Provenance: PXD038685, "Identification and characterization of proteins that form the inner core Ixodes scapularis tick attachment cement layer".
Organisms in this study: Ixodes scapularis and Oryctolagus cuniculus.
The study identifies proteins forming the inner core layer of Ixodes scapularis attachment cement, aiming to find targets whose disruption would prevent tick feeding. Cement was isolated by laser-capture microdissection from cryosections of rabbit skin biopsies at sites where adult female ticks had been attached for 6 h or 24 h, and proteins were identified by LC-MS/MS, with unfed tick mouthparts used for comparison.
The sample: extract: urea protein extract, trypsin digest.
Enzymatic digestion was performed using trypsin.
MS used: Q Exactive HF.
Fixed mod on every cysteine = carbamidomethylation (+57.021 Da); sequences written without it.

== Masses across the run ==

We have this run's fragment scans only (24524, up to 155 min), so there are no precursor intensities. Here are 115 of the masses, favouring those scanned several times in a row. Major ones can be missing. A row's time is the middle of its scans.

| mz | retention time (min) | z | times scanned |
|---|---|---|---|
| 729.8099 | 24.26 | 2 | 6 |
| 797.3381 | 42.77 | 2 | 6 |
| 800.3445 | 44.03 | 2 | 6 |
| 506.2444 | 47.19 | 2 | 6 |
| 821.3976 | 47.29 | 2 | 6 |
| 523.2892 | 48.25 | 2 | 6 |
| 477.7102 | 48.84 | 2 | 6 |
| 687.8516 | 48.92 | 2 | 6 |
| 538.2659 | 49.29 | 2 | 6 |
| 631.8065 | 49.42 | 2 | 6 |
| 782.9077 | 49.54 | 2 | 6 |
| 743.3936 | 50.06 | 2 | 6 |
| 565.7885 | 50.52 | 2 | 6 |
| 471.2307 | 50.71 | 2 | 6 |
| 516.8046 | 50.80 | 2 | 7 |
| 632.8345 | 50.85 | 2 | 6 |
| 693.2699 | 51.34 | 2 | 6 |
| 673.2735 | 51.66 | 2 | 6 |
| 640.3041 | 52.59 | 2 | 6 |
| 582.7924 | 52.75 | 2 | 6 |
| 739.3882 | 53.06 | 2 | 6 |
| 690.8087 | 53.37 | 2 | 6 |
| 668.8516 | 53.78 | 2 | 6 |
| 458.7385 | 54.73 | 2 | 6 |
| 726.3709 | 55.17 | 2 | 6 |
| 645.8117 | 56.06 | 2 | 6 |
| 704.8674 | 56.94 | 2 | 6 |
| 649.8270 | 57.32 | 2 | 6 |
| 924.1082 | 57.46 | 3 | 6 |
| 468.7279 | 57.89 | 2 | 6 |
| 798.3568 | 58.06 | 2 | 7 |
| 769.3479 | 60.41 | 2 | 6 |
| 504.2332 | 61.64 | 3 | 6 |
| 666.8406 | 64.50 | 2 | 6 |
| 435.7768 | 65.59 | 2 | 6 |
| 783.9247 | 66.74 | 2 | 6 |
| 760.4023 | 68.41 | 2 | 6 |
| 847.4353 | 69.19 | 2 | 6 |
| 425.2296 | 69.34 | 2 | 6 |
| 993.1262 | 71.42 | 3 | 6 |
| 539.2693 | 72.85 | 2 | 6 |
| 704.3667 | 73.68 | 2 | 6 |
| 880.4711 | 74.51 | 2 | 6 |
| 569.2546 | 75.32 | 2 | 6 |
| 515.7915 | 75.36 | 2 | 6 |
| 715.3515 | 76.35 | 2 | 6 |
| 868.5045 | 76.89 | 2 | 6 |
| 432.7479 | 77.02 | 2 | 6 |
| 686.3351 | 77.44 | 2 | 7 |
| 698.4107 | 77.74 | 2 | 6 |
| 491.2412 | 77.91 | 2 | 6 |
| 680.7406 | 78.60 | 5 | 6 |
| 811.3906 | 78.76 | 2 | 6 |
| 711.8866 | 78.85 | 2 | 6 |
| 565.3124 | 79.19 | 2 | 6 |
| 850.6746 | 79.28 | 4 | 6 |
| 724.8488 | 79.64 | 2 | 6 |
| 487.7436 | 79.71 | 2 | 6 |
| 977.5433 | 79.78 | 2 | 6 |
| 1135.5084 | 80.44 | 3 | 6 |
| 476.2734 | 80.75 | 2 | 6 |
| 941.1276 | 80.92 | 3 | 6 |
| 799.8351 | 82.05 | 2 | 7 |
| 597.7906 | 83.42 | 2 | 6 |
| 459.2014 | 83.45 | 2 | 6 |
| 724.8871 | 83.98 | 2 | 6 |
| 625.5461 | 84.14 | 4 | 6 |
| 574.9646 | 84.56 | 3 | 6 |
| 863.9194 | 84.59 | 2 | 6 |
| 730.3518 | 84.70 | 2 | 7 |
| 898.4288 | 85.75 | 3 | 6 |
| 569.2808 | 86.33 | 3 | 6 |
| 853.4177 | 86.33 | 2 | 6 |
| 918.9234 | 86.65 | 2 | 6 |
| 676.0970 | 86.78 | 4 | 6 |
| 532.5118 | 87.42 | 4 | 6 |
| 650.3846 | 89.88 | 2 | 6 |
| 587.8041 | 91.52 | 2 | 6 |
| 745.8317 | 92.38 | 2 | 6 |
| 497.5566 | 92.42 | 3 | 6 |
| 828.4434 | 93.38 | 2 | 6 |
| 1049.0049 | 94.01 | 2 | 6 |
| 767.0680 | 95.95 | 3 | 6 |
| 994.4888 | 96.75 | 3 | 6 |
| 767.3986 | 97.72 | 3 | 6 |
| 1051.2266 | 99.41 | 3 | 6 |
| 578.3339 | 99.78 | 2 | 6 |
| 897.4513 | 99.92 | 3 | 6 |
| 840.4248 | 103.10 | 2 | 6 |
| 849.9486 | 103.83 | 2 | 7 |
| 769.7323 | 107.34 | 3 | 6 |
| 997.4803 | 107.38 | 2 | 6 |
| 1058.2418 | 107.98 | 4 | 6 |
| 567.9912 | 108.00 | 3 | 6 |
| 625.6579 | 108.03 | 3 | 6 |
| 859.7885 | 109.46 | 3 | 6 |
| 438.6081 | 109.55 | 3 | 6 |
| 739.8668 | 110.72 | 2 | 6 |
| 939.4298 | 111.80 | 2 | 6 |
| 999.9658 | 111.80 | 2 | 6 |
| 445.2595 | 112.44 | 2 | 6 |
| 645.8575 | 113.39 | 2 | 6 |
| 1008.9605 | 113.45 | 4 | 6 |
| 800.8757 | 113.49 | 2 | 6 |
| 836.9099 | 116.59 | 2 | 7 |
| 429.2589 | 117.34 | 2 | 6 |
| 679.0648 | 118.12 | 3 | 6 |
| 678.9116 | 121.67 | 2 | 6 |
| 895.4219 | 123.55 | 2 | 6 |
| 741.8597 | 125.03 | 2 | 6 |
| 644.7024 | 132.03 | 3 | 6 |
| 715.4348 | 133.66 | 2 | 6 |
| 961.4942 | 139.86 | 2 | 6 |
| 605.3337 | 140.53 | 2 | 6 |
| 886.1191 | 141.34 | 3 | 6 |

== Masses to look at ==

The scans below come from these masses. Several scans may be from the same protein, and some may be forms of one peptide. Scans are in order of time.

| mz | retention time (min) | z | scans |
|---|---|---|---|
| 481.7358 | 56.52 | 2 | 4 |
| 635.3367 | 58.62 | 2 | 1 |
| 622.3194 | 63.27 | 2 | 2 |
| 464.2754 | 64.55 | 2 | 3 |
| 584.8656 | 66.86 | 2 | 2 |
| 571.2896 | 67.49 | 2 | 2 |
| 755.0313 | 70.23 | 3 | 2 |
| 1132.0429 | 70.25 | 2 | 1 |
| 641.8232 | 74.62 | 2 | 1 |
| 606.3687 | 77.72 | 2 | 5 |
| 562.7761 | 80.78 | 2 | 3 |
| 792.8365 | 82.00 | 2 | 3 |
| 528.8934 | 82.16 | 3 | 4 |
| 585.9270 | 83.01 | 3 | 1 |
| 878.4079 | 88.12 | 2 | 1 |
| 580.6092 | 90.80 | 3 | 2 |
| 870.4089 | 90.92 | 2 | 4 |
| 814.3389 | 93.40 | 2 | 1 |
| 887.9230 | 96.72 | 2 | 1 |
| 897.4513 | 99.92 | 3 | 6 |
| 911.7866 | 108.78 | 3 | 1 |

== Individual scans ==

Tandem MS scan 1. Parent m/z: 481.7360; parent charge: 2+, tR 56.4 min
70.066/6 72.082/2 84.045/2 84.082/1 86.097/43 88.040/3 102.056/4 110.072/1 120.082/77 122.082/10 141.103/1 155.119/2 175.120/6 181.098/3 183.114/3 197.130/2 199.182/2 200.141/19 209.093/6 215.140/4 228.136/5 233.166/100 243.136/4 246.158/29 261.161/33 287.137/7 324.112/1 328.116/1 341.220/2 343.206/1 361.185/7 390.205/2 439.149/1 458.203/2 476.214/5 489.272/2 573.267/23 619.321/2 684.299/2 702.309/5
Peptide: FLEPDDAR
Match confidence: very strong, 99%
Assignments: {"175.120": "y1", "246.158": "y2", "361.185": "y3", "476.214": "y4", "573.267": "y5", "287.137": "y5 2+", "702.309": "y6", "261.161": "b2", "390.205": "b3", "458.203": "y4-H2O", "684.299": "y6-H2O", "233.166": "a2", "215.140": "int LE-CO", "243.136": "int LE", "328.116": "int PDD", "70.066": "Imm-P", "84.045": "Imm-E-H2O", "86.097": "Imm-L/I", "88.040": "Imm-D", "102.056": "Imm-E", "120.082": "Imm-F"}

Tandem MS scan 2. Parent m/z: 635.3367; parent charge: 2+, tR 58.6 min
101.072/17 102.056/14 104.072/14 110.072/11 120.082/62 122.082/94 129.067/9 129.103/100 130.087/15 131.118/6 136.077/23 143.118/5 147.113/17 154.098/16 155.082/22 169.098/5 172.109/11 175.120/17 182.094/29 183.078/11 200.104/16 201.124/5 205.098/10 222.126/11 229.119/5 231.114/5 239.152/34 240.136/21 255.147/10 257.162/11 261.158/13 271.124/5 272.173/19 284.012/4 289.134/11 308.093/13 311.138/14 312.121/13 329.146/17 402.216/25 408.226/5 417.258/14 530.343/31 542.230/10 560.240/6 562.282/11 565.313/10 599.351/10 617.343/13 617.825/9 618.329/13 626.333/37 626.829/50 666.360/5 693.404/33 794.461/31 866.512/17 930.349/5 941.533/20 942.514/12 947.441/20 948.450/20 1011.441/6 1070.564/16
Peptide: QAEFTYINRK
Match confidence: very strong, 99%
Assignments: {"147.113": "y1", "417.258": "y3", "530.343": "y4", "693.404": "y5", "794.461": "y6", "941.533": "y7", "1070.564": "y8", "200.104": "b2", "329.146": "b3", "562.282": "b9 2+", "129.103": "y1-H2O", "130.087": "y1-NH3", "182.094": "b2-H2O", "183.078": "b2-NH3", "311.138": "b3-H2O", "312.121": "b3-NH3", "560.240": "b5-NH3", "101.072": "a1", "172.109": "a2", "626.333": "prec-H2O 2+", "626.829": "prec-NH3 2+", "102.056": "Imm-E", "120.082": "Imm-F", "136.077": "Imm-Y"}

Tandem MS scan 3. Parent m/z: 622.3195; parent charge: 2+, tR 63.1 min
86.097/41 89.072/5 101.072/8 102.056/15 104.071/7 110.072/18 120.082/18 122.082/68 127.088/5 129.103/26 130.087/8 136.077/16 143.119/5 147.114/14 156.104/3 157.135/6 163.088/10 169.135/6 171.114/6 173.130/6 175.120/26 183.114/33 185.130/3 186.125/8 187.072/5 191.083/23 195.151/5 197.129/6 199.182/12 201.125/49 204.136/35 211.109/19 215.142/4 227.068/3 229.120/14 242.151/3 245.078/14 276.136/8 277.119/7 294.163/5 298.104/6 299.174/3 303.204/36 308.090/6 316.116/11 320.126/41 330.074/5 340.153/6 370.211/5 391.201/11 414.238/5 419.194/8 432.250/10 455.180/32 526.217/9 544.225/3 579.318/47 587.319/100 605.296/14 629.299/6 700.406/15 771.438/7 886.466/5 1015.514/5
Peptide: EVEDALPVTDR
Match confidence: very strong, 99%
Assignments: {"175.120": "y1", "391.201": "y3", "587.319": "y5", "294.163": "y5 2+", "700.406": "y6", "771.438": "y7", "886.466": "y8", "1015.514": "y9", "229.120": "b2", "544.225": "b5", "211.109": "b2-H2O", "340.153": "b3-H2O", "455.180": "b4-H2O", "526.217": "b5-H2O", "102.056": "a1", "201.125": "a2", "298.104": "int EDA-H2O", "316.116": "int EDA", "86.097": "Imm-L/I"}

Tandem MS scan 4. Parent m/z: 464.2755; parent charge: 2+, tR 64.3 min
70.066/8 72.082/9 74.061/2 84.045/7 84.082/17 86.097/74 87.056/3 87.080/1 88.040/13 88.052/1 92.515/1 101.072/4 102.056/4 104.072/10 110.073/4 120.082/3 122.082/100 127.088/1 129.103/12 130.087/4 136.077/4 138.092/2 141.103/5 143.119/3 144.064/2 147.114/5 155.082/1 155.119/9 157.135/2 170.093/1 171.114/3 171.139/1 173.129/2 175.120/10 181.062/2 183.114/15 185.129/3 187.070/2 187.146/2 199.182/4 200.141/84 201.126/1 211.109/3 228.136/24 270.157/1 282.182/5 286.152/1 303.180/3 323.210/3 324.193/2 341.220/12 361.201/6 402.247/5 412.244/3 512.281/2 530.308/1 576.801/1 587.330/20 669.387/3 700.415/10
Peptide: NLLGQVQR
Match confidence: very strong, 99%
Assignments: {"175.120": "y1", "303.180": "y2", "402.247": "y3", "530.308": "y4", "587.330": "y5", "700.415": "y6", "228.136": "b2", "341.220": "b3", "286.152": "y2-NH3", "211.109": "b2-NH3", "323.210": "b3-H2O", "324.193": "b3-NH3", "87.056": "a1", "200.141": "a2", "143.119": "int LG-CO", "171.114": "int LG", "72.082": "Imm-V", "84.045": "Imm-Q-NH3", "86.097": "Imm-L/I", "101.072": "Imm-Q"}

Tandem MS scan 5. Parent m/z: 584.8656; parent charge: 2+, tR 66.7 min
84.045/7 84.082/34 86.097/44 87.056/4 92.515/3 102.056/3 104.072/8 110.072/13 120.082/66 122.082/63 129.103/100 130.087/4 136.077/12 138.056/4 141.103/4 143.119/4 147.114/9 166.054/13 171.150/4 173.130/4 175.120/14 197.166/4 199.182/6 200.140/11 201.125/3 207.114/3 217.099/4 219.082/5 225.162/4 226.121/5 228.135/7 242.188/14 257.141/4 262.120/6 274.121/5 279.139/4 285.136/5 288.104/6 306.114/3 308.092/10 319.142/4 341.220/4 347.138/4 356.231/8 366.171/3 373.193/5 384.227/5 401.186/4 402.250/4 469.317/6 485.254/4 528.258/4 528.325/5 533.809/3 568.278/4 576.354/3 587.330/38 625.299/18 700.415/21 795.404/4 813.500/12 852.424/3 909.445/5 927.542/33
Compared with scan 4, the neutral mass is about 241.18 Da heavier. Shared peaks include that scan's y1, y3, y5 and y6. Moved by the same mass: scan 4's b2 to 469.317 (b4 here).
Peptide: LKNLLGQVQR
Match confidence: very strong, 99%
Assignments: {"175.120": "y1", "402.250": "y3", "587.330": "y5", "700.415": "y6", "813.500": "y7", "927.542": "y8", "528.325": "y9 2+", "242.188": "b2", "356.231": "b3", "469.317": "b4", "225.162": "b2-NH3", "576.354": "prec-NH3 2+", "341.220": "int NLL", "84.045": "Imm-Q-NH3", "84.082": "Imm-K-NH3", "86.097": "Imm-L/I", "87.056": "Imm-N"}

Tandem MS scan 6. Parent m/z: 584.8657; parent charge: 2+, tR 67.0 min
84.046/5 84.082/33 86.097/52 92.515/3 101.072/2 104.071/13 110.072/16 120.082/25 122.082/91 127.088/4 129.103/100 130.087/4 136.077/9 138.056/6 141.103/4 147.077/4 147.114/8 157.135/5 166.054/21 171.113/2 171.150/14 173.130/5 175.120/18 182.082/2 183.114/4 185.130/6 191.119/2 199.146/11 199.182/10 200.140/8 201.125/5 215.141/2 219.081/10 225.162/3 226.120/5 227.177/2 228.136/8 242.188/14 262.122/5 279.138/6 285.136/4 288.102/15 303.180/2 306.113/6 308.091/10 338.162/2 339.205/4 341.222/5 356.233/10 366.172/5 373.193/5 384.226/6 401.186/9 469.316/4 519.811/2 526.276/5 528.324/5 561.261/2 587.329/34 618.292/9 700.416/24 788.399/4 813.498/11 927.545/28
The same precursor as scan 5 and at about the same time. The peaks in common include that scan's b3, b4, y1, y5, y6, y7, y8 and y9 2+.
Peptide: LKNLLGQVQR
Match confidence: very strong, 99%
Assignments: {"175.120": "y1", "303.180": "y2", "587.329": "y5", "700.416": "y6", "813.498": "y7", "927.545": "y8", "528.324": "y9 2+", "242.188": "b2", "356.233": "b3", "469.316": "b4", "519.811": "y9-NH3 2+", "225.162": "b2-NH3", "339.205": "b3-NH3", "341.222": "int NLL", "84.046": "Imm-Q-NH3", "84.082": "Imm-K-NH3", "86.097": "Imm-L/I", "101.072": "Imm-Q"}

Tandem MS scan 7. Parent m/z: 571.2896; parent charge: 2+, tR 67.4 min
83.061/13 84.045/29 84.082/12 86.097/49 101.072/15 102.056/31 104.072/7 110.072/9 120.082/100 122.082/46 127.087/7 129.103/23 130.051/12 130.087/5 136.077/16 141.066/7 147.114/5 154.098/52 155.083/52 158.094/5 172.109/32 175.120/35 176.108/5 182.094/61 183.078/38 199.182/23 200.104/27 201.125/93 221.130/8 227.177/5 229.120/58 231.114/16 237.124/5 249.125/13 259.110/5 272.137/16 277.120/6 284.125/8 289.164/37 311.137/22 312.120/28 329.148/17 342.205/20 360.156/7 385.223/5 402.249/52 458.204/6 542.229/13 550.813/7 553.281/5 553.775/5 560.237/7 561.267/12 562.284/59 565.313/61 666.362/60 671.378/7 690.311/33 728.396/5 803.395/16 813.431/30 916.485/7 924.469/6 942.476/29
Compared with scan 2, the neutral mass is about 128.09 Da lighter. Shared peaks include scan 2's b2 and b3. Shifted by that mass: that scan's y3 to 289.164 (y2 here), y4 to 402.249 (y3 here), y5 to 565.313 (y4 here), y6 to 666.362 (y5 here), y7 to 813.431 (y6 here).
Peptide: QAEFTYINR
Match confidence: very strong, 99%
Assignments: {"175.120": "y1", "289.164": "y2", "402.249": "y3", "565.313": "y4", "666.362": "y5", "813.431": "y6", "942.476": "y7", "200.104": "b2", "329.148": "b3", "158.094": "y1-NH3", "272.137": "y2-NH3", "385.223": "y3-NH3", "924.469": "y7-H2O", "182.094": "b2-H2O", "183.078": "b2-NH3", "311.137": "b3-H2O", "312.120": "b3-NH3", "458.204": "b4-H2O", "560.237": "b5-NH3", "101.072": "a1", "172.109": "a2", "562.284": "prec-H2O 2+", "221.130": "int FT-CO", "231.114": "int FT-H2O", "249.125": "int FT", "259.110": "int EF-H2O", "277.120": "int EF", "84.045": "Imm-E-H2O", "86.097": "Imm-L/I", "102.056": "Imm-E", "120.082": "Imm-F", "136.077": "Imm-Y"}

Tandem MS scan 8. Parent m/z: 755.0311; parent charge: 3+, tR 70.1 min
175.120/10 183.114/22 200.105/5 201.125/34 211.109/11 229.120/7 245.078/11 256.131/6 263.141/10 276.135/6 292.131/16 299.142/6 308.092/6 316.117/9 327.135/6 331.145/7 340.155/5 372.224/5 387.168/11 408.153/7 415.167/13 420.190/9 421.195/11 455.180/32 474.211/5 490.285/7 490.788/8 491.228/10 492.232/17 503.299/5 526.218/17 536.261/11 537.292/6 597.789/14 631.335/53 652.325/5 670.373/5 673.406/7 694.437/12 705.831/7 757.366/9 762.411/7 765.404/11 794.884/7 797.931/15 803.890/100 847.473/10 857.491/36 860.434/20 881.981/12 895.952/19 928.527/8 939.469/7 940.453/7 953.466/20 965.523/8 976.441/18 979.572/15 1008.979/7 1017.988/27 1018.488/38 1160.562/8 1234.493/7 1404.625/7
Relative to scan 3, this peptide measures about 1019.45 Da heavier. Recurring here: scan 3's b2 and y1. Shifted by that mass, divided by the ion's charge: that scan's y5 2+ to 803.890 (y13 2+ here).
Peptide: EVEDALPVTDREYDHVYGR
Match confidence: very strong, 99%
Assignments: {"175.120": "y1", "631.335": "y5", "597.789": "y9 2+", "705.831": "y11 2+", "803.890": "y13 2+", "860.434": "y14 2+", "895.952": "y15 2+", "953.466": "y16 2+", "1017.988": "y17 2+", "229.120": "b2", "794.884": "y13-H2O 2+", "1008.979": "y17-H2O 2+", "211.109": "b2-H2O", "340.155": "b3-H2O", "455.180": "b4-H2O", "526.218": "b5-H2O", "201.125": "a2", "245.078": "int ED", "263.141": "int VY", "316.117": "int EDA", "1018.488": "y17 2+ isotope"}

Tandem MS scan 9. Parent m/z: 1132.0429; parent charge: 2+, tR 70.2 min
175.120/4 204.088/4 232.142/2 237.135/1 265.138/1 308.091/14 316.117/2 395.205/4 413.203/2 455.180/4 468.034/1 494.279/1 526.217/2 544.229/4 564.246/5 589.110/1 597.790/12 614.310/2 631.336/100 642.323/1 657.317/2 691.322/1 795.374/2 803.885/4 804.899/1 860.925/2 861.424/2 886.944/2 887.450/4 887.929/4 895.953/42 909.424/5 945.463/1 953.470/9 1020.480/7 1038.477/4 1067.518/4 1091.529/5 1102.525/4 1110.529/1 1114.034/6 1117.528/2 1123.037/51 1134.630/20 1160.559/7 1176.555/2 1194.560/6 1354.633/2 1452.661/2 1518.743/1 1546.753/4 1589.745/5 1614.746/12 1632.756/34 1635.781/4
Same neutral mass as scan 8, at another charge and at about the same time. The peaks in common include scan 8's y1, y5, y9 2+, y13 2+, y15 2+ and y16 2+.
Peptide: EVEDALPVTDREYDHVYGR
Match confidence: very strong, 99%
Assignments: {"175.120": "y1", "232.142": "y2", "395.205": "y3", "494.279": "y4", "631.336": "y5", "909.424": "y7", "1038.477": "y8", "1194.560": "y9", "597.790": "y9 2+", "803.885": "y13 2+", "895.953": "y15 2+", "953.470": "y16 2+", "1067.518": "y18 2+", "544.229": "b5", "657.317": "b6", "1354.633": "b12", "1632.756": "b14", "614.310": "y5-NH3", "1020.480": "y8-H2O", "1176.555": "y9-H2O", "1589.745": "y13-NH3", "795.374": "y13-NH3 2+", "886.944": "y15-H2O 2+", "887.450": "y15-NH3 2+", "455.180": "b4-H2O", "526.217": "b5-H2O", "1614.746": "b14-H2O", "1123.037": "prec-H2O 2+", "237.135": "int HV", "316.117": "int EDA", "413.203": "int PVTD", "564.246": "int DREY"}

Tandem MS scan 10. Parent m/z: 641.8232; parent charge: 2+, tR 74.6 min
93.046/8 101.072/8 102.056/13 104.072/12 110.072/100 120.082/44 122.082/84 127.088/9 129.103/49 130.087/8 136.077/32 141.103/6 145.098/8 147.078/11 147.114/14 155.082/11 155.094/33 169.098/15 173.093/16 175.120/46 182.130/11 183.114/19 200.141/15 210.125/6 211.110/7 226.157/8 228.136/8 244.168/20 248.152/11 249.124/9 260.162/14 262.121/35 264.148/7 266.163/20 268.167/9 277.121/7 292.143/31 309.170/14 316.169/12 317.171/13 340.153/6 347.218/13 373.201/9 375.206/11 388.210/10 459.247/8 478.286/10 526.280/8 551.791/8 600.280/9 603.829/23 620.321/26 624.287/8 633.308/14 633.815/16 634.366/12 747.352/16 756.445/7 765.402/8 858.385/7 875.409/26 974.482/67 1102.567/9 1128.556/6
Peptide: [Carbamyl]-HKVQFFYDR
Match confidence: moderate, 65%
Not ruled out: HK[Carbamyl]VQFFYDR, very weak, 20%
The peaks do not settle the modification site.
Assignments (first sequence): {"175.120": "y1", "600.280": "y4", "747.352": "y5", "875.409": "y6", "974.482": "y7", "1102.567": "y8", "551.791": "y8 2+", "309.170": "b2", "858.385": "y6-NH3", "292.143": "b2-NH3", "633.308": "prec-NH3 2+", "375.206": "int VQF", "101.072": "Imm-Q", "110.072": "Imm-H", "120.082": "Imm-F", "136.077": "Imm-Y", "633.815": "prec-NH3 2+ isotope"}

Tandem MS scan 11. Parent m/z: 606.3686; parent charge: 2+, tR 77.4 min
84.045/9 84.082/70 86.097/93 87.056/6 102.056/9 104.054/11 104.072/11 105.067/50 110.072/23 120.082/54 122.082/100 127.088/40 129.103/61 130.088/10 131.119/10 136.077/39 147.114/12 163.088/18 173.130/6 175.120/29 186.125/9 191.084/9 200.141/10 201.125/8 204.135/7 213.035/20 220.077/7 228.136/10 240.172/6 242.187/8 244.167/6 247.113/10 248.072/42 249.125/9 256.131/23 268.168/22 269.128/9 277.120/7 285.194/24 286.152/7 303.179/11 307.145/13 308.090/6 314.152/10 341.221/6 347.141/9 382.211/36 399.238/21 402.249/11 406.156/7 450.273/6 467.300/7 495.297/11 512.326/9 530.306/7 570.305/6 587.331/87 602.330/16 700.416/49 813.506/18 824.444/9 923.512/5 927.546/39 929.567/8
Against scan 6, this peptide measures about 43.01 Da heavier. Recurring here: that scan's y1, y2, y5, y6, y7 and y8. Moved by the same mass: that scan's b2 to 285.194, b3 to 399.238, b4 to 512.326.
Peptide: LK[Carbamyl]NLLGQVQR
Match confidence: moderate, 70%
Not ruled out: [Carbamyl]-LKNLLGQVQR, very weak, 15%
The peaks do not settle the modification site.
Assignments (first sequence): {"175.120": "y1", "303.179": "y2", "402.249": "y3", "530.306": "y4", "587.331": "y5", "700.416": "y6", "813.506": "y7", "927.546": "y8", "285.194": "b2", "399.238": "b3", "512.326": "b4", "286.152": "y2-NH3", "570.305": "y5-NH3", "268.168": "b2-NH3", "382.211": "b3-NH3", "495.297": "b4-NH3", "341.221": "int NLL", "84.045": "Imm-Q-NH3", "86.097": "Imm-L/I", "87.056": "Imm-N"}

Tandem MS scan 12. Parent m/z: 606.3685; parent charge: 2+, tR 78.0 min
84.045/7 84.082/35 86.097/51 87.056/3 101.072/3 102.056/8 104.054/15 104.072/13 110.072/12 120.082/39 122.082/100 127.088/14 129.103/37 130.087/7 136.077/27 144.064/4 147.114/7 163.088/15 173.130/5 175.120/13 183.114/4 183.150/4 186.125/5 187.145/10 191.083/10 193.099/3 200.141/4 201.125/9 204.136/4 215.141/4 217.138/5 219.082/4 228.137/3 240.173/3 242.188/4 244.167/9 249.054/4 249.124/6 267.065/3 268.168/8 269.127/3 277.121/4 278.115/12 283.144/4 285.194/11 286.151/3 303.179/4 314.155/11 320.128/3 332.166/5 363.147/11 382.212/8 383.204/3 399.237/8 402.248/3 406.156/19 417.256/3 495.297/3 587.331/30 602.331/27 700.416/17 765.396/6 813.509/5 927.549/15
Against scan 6, this peptide measures about 43.01 Da heavier. Shared peaks include scan 6's y1, y2, y5, y6 and y8. Shifted by that mass: scan 6's b2 to 285.194, b3 to 399.237.
Peptide: [Carbamyl]-LKNLLGQVQR
Match confidence: moderate, 65%
Not ruled out: LK[Carbamyl]NLLGQVQR, very weak, 25%
The peaks do not settle the modification site.
Assignments (first sequence): {"175.120": "y1", "303.179": "y2", "402.248": "y3", "587.331": "y5", "700.416": "y6", "927.549": "y8", "285.194": "b2", "399.237": "b3", "286.151": "y2-NH3", "268.168": "b2-NH3", "382.212": "b3-NH3", "495.297": "b4-NH3", "129.103": "a1", "84.045": "Imm-Q-NH3", "84.082": "Imm-K-NH3", "86.097": "Imm-L/I", "87.056": "Imm-N", "101.072": "Imm-Q"}

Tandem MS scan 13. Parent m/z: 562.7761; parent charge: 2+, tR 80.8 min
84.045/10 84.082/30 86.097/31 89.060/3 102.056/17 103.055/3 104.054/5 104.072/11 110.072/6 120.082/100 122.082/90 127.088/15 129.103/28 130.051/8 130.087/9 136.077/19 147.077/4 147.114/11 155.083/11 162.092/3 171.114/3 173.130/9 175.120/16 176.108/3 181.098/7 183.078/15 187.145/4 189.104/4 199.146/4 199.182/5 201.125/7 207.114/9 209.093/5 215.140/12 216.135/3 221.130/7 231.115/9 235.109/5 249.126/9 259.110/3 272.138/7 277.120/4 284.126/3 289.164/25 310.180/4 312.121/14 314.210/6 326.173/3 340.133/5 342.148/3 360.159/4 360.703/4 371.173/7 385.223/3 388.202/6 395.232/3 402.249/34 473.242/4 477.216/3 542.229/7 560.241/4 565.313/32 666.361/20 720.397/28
Compared with scan 7, this peptide measures about 17.03 Da lighter. Shared peaks include scan 7's y1, y2, y3, y4 and y5. Moved by the same mass: that scan's b2 to 183.078, b3 to 312.121.
Peptide: [Gln->pyro-Glu]-QAEFTYINR
Match confidence: very strong, 99%
Assignments: {"175.120": "y1", "289.164": "y2", "402.249": "y3", "565.313": "y4", "666.361": "y5", "183.078": "b2", "312.121": "b3", "560.241": "b5", "272.138": "y2-NH3", "385.223": "y3-NH3", "542.229": "b5-H2O", "84.045": "a1", "155.083": "a2", "284.126": "a3", "221.130": "int FT-CO", "231.115": "int FT-H2O", "249.126": "int FT", "259.110": "int EF-H2O", "277.120": "int EF", "86.097": "Imm-L/I", "102.056": "Imm-E", "120.082": "Imm-F", "136.077": "Imm-Y"}

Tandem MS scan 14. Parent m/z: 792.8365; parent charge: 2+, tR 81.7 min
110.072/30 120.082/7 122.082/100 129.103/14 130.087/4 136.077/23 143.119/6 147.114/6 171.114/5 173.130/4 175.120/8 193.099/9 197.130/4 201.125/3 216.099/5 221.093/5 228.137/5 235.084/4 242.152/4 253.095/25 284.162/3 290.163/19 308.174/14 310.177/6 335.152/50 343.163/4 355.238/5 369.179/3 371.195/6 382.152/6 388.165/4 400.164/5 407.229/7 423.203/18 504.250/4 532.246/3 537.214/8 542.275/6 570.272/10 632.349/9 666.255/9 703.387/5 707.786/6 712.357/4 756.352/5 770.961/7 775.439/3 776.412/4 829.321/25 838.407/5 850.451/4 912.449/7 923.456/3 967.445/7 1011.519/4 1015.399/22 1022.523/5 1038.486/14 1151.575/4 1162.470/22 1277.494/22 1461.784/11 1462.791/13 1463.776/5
Peptide: GLHDFWYESDCR
Match confidence: very strong, 99%
Assignments: {"175.120": "y1", "335.152": "y2", "537.214": "y4", "666.255": "y5", "829.321": "y6", "1015.399": "y7", "1162.470": "y8", "1277.494": "y9", "707.786": "y10 2+", "171.114": "b2", "308.174": "b3", "423.203": "b4", "570.272": "b5", "756.352": "b6", "290.163": "b3-H2O", "143.119": "a2", "542.275": "a5", "253.095": "int HD", "400.164": "int HDF", "110.072": "Imm-H", "120.082": "Imm-F", "136.077": "Imm-Y"}

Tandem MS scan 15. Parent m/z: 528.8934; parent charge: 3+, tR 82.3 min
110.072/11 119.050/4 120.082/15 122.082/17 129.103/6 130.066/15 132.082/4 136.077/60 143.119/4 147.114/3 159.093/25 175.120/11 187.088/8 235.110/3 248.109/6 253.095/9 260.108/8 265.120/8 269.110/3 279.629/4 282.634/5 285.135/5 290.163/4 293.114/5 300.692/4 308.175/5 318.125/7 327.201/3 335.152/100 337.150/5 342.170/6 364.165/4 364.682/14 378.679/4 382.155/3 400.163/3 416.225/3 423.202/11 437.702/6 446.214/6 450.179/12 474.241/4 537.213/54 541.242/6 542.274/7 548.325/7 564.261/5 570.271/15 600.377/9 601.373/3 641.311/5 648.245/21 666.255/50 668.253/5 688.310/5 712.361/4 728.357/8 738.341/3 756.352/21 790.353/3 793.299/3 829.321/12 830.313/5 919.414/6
Same neutral mass as scan 14, in a different charge state. The peaks in common include scan 14's b4, b5, b6, y1, y2, y4, y5 and y6.
Peptide: GLHDFWYESDCR
Match confidence: very strong, 99%
Assignments: {"175.120": "y1", "335.152": "y2", "450.179": "y3", "537.213": "y4", "269.110": "y4 2+", "666.255": "y5", "829.321": "y6", "308.175": "b3", "423.202": "b4", "570.271": "b5", "756.352": "b6", "378.679": "b6 2+", "919.414": "b7", "318.125": "y2-NH3", "648.245": "y5-H2O", "290.163": "b3-H2O", "738.341": "b6-H2O", "143.119": "a2", "542.274": "a5", "728.357": "a6", "253.095": "int HD", "265.120": "int YE-CO", "293.114": "int YE", "400.163": "int HDF", "110.072": "Imm-H", "120.082": "Imm-F", "136.077": "Imm-Y", "159.093": "Imm-W"}

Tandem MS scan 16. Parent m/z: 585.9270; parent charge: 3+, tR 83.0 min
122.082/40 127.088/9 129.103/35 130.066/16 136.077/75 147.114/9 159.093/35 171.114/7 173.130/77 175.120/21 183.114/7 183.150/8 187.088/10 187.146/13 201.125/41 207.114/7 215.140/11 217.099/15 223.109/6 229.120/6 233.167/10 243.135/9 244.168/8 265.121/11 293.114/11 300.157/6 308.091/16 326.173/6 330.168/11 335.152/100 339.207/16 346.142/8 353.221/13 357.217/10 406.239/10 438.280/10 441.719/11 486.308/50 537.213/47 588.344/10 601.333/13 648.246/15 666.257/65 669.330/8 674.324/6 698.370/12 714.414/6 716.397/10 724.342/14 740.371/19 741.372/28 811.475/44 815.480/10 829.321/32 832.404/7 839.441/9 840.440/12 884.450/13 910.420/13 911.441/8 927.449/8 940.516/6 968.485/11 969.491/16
Peptide: K[Carbamyl]GLHDFWYESDCR
Match confidence: weak, 40%
Not ruled out: [Carbamyl]-KGLHDFWYESDCR, very weak, 5%
The peaks do not settle the modification site.
Assignments (first sequence): {"175.120": "y1", "335.152": "y2", "537.213": "y4", "666.257": "y5", "829.321": "y6", "741.372": "b6", "927.449": "b7", "648.246": "y5-H2O", "724.342": "b6-NH3", "910.420": "b7-NH3", "136.077": "Imm-Y", "159.093": "Imm-W"}

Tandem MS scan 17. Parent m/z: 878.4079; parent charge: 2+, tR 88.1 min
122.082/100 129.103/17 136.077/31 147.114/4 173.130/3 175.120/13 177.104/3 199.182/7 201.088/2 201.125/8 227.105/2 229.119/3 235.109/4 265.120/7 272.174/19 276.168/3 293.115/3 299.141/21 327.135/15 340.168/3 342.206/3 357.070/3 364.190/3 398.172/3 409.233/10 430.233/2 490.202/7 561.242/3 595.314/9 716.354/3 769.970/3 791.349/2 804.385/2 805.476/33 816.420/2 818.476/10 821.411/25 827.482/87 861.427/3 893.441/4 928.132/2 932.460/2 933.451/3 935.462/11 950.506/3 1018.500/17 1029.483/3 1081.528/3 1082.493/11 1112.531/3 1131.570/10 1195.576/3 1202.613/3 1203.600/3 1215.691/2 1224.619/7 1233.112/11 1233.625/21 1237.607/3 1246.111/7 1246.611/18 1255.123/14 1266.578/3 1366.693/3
Peptide: YYYALM[Oxidation]NPEWHPR
Match confidence: very strong, 99%
Assignments: {"175.120": "y1", "272.174": "y2", "409.233": "y3", "595.314": "y4", "821.411": "y6", "935.462": "y7", "1082.493": "y8", "1195.576": "y9", "327.135": "b2", "490.202": "b3", "561.242": "b4", "791.349": "b12 2+", "804.385": "y6-NH3", "1131.570": "y9-CH4SO", "1202.613": "y10-CH4SO", "299.141": "a2", "398.172": "int YYA", "136.077": "Imm-Y"}

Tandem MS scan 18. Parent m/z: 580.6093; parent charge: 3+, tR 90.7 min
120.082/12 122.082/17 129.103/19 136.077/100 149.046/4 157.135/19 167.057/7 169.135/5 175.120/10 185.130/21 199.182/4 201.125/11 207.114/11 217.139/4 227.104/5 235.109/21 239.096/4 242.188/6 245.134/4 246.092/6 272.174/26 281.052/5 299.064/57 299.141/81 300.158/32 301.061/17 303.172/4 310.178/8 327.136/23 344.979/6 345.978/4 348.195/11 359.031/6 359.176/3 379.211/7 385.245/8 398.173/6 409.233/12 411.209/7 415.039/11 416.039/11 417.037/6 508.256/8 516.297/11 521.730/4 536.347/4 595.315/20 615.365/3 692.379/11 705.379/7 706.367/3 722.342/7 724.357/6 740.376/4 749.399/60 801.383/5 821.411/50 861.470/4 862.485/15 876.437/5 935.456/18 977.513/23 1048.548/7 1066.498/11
Against scan 17, the neutral mass is about 16.00 Da lighter. Recurring here: that scan's b2, y1, y2, y3, y4, y6 and y7. Shifted by that mass: that scan's y8 to 1066.498.
Peptide: YYYALMNPEWHPR
Match confidence: very strong, 99%
Assignments: {"175.120": "y1", "272.174": "y2", "409.233": "y3", "595.315": "y4", "724.357": "y5", "821.411": "y6", "411.209": "y6 2+", "935.456": "y7", "1066.498": "y8", "327.136": "b2", "299.141": "a2", "348.195": "int YAL", "359.176": "int LMN", "398.173": "int YYA", "136.077": "Imm-Y"}
Likely interfering peptide: IADIGLAEFGR (2+, m/z 581.32): b2 185.130, b3 300.158, y3 379.211, y4 508.256, y6 692.379, y7 749.399, y8 862.485, y9 977.513, y10 1048.548

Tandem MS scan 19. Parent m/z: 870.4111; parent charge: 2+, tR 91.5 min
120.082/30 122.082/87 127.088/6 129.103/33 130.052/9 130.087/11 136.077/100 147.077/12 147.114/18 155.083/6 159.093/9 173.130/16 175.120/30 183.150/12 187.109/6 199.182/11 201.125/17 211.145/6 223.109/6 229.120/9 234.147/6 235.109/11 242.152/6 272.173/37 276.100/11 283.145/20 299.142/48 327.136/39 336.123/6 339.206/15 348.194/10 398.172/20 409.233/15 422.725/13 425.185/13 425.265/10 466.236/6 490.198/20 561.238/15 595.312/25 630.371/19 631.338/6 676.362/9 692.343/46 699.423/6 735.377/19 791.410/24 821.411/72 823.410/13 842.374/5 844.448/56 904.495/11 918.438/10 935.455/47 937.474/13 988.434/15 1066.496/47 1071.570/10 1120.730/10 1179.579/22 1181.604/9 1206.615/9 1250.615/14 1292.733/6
The same neutral mass as scan 18, in a different charge state. Recurring here: scan 18's b2, y1, y2, y3, y4, y6, y7 and y8.
Peptide: YYYALMNPEWHPR
Match confidence: very strong, 99%
Assignments: {"175.120": "y1", "272.173": "y2", "409.233": "y3", "595.312": "y4", "821.411": "y6", "935.455": "y7", "1066.496": "y8", "1179.579": "y9", "1250.615": "y10", "327.136": "b2", "490.198": "b3", "561.238": "b4", "299.142": "a2", "235.109": "int YA", "348.194": "int YAL", "398.172": "int YYA", "136.077": "Imm-Y", "159.093": "Imm-W"}

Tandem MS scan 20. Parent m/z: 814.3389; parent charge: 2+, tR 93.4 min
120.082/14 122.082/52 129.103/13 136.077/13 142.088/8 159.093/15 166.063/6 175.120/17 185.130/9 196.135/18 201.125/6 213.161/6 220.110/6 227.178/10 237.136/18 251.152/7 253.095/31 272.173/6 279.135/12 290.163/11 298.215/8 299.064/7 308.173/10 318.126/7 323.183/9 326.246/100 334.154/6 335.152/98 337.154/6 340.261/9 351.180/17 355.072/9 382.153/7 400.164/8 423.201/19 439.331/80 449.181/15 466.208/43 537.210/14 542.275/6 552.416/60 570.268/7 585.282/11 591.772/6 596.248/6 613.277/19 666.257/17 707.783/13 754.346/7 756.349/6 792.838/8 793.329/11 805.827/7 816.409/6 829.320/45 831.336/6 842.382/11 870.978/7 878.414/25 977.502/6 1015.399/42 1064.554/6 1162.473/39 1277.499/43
Relative to scan 14, the neutral mass is about 43.00 Da heavier. Recurring here: that scan's y2, y4, y5, y6, y7, y8, y9 and y10 2+. Shifted by that mass: that scan's b3 to 351.180, b4 to 466.208, b5 to 613.277.
Peptide: [Carbamyl]-GLHDFWYESDCR
Match confidence: strong, 90%
Assignments: {"175.120": "y1", "335.152": "y2", "537.210": "y4", "666.257": "y5", "829.320": "y6", "1015.399": "y7", "1162.473": "y8", "1277.499": "y9", "707.783": "y10 2+", "351.180": "b3", "466.208": "b4", "613.277": "b5", "318.126": "y2-NH3", "323.183": "a3", "585.282": "a5", "805.827": "prec-NH3 2+", "251.152": "int LH", "253.095": "int HD", "400.164": "int HDF", "120.082": "Imm-F", "136.077": "Imm-Y", "159.093": "Imm-W"}

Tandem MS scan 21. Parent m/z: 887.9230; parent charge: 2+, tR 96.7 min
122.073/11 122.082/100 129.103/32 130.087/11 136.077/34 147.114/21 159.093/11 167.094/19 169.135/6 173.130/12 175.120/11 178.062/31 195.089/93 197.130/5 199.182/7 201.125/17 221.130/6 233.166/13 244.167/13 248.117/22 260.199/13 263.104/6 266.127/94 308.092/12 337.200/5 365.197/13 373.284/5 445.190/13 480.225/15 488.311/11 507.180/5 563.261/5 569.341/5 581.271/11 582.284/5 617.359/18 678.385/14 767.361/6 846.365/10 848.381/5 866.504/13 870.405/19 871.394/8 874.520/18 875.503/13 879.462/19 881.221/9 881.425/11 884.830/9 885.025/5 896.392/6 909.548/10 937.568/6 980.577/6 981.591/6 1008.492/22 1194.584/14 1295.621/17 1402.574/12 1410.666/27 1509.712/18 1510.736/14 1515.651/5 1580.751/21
Peptide: GHAIDSWEFDEDLLK
Match confidence: very strong, 99%
Assignments: {"147.114": "y1", "260.199": "y2", "373.284": "y3", "488.311": "y4", "617.359": "y5", "879.462": "y7", "1008.492": "y8", "1194.584": "y9", "1509.712": "y12", "1580.751": "y13", "195.089": "b2", "266.127": "b3", "581.271": "b6", "767.361": "b7", "896.392": "b8", "1402.574": "b12", "1515.651": "b13", "129.103": "y1-H2O", "130.087": "y1-NH3", "248.117": "b3-H2O", "563.261": "b6-H2O", "167.094": "a2", "263.104": "int FD", "507.180": "int FDED", "159.093": "Imm-W"}

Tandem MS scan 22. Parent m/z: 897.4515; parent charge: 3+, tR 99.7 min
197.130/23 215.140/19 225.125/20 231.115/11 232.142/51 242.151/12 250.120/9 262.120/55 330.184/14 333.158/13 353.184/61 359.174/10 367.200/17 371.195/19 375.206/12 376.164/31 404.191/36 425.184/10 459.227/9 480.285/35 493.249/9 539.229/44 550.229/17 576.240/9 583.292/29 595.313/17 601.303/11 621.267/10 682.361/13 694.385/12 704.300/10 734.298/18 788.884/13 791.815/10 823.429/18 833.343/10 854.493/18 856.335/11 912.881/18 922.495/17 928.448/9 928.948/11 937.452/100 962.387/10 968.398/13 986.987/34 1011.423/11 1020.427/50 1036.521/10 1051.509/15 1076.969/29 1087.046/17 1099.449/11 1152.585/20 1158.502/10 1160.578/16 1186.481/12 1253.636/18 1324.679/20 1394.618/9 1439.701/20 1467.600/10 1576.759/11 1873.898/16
Peptide: ELQFTVVPAEHDATTEVEVDLGYK
Match confidence: very strong, 99%
Assignments: {"367.200": "y3", "480.285": "y4", "595.313": "y5", "694.385": "y6", "823.429": "y7", "922.495": "y8", "1152.585": "y10", "1253.636": "y11", "1324.679": "y12", "1439.701": "y13", "1576.759": "y14", "788.884": "y14 2+", "1873.898": "y17", "937.452": "y17 2+", "986.987": "y18 2+", "1036.521": "y19 2+", "1087.046": "y20 2+", "1160.578": "y21 2+", "371.195": "b3", "928.448": "y17-H2O 2+", "225.125": "b2-H2O", "353.184": "b3-H2O", "601.303": "b5-H2O", "215.140": "a2", "197.130": "int VP", "242.151": "int LQ", "425.184": "int HDAT", "550.229": "int PAEHD", "621.267": "int PAEHDA", "928.948": "y17-H2O 2+ isotope"}

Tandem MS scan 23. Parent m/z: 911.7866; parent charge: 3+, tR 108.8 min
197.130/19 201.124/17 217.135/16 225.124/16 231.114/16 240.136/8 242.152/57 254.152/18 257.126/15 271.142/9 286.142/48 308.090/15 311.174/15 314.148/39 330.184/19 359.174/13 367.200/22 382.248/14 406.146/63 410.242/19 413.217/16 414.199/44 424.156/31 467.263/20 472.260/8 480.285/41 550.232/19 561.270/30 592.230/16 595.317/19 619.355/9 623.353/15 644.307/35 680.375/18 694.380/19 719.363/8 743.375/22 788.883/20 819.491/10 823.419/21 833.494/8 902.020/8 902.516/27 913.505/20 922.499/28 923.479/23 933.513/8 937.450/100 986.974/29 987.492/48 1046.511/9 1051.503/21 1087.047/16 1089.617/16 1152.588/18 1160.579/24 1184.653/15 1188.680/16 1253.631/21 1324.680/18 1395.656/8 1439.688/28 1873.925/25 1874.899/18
Compared with scan 22, the neutral mass is about 43.01 Da heavier. The peaks in common include that scan's y11, y12, y13, y14 2+, y17 2+, y18 2+, y20 2+ and y21 2+. Shifted by that mass: that scan's b3 to 414.199.
Peptide: [Carbamyl]-ELQFTVVPAEHDATTEVEVDLGYK
Match confidence: strong, 90%
Assignments: {"367.200": "y3", "480.285": "y4", "595.317": "y5", "694.380": "y6", "823.419": "y7", "922.499": "y8", "1152.588": "y10", "1253.631": "y11", "1324.680": "y12", "1439.688": "y13", "788.883": "y14 2+", "937.450": "y17 2+", "986.974": "y18 2+", "1087.047": "y20 2+", "1160.579": "y21 2+", "286.142": "b2", "414.199": "b3", "561.270": "b4", "644.307": "b5-H2O", "743.375": "b6-H2O", "197.130": "int VP", "201.124": "int TV", "242.152": "int LQ", "550.232": "int PAEHD"}

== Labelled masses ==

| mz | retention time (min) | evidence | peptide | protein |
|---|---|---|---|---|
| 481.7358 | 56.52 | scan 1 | FLEPDDAR | Hemelipoglycoprotein, putative (B7Q406) |
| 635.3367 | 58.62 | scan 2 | QAEFTYINRK | Hemelipoglycoprotein, putative (B7Q406) |
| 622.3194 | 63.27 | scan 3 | EVEDALPVTDR | Hemelipoglycoprotein, putative (B7Q406) |
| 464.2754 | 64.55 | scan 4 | NLLGQVQR | Hemelipoglycoprotein, putative (B7Q406) |
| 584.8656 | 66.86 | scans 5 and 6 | LKNLLGQVQR | Hemelipoglycoprotein, putative (B7Q406) |
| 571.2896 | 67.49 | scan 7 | QAEFTYINR | Hemelipoglycoprotein, putative (B7Q406) |
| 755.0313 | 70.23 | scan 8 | EVEDALPVTDREYDHVYGR | Hemelipoglycoprotein, putative (B7Q406) |
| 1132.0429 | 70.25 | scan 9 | EVEDALPVTDREYDHVYGR | Hemelipoglycoprotein, putative (B7Q406) |
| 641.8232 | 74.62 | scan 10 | [Carbamyl]-HKVQFFYDR (site uncertain) | Hemelipoglycoprotein, putative (B7Q406) |
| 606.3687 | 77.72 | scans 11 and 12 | LK[Carbamyl]NLLGQVQR (site uncertain) | Hemelipoglycoprotein, putative (B7Q406) |
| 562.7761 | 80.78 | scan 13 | [Gln->pyro-Glu]-QAEFTYINR | Hemelipoglycoprotein, putative (B7Q406) |
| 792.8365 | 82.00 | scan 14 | GLHDFWYESDCR | Hemelipoglycoprotein, putative (B7Q406) |
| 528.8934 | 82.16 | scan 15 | GLHDFWYESDCR | Hemelipoglycoprotein, putative (B7Q406) |
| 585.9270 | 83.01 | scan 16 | K[Carbamyl]GLHDFWYESDCR (only a guess) | Hemelipoglycoprotein, putative (B7Q406), if the peptide is right |
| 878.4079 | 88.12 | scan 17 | YYYALM[Oxidation]NPEWHPR | Hemelipoglycoprotein, putative (B7Q406) |
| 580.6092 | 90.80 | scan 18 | YYYALMNPEWHPR | Hemelipoglycoprotein, putative (B7Q406) |
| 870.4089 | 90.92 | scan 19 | YYYALMNPEWHPR | Hemelipoglycoprotein, putative (B7Q406) |
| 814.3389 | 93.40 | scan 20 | [Carbamyl]-GLHDFWYESDCR | Hemelipoglycoprotein, putative (B7Q406) |
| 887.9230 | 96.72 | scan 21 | GHAIDSWEFDEDLLK | Hemelipoglycoprotein, putative (B7Q406) |
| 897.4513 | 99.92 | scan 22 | ELQFTVVPAEHDATTEVEVDLGYK | Hemelipoglycoprotein, putative (B7Q406) |
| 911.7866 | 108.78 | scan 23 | [Carbamyl]-ELQFTVVPAEHDATTEVEVDLGYK | Hemelipoglycoprotein, putative (B7Q406) |

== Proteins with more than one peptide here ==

- Scans 1, 2, 3, 4, 5, 6, 7, 8, 9, 10, 11, 12, 13, 14, 15, 17, 18, 19, 20, 21, 22 and 23: 12 peptides of Hemelipoglycoprotein, putative (IscW_ISCW021709, B7Q406). These scans cover residues 755-773, 780-794, 827-836, 864-873, 1023-1034, 1037-1081 and 1132-1140 of its 1556 residues. Scan 16 may belong here too.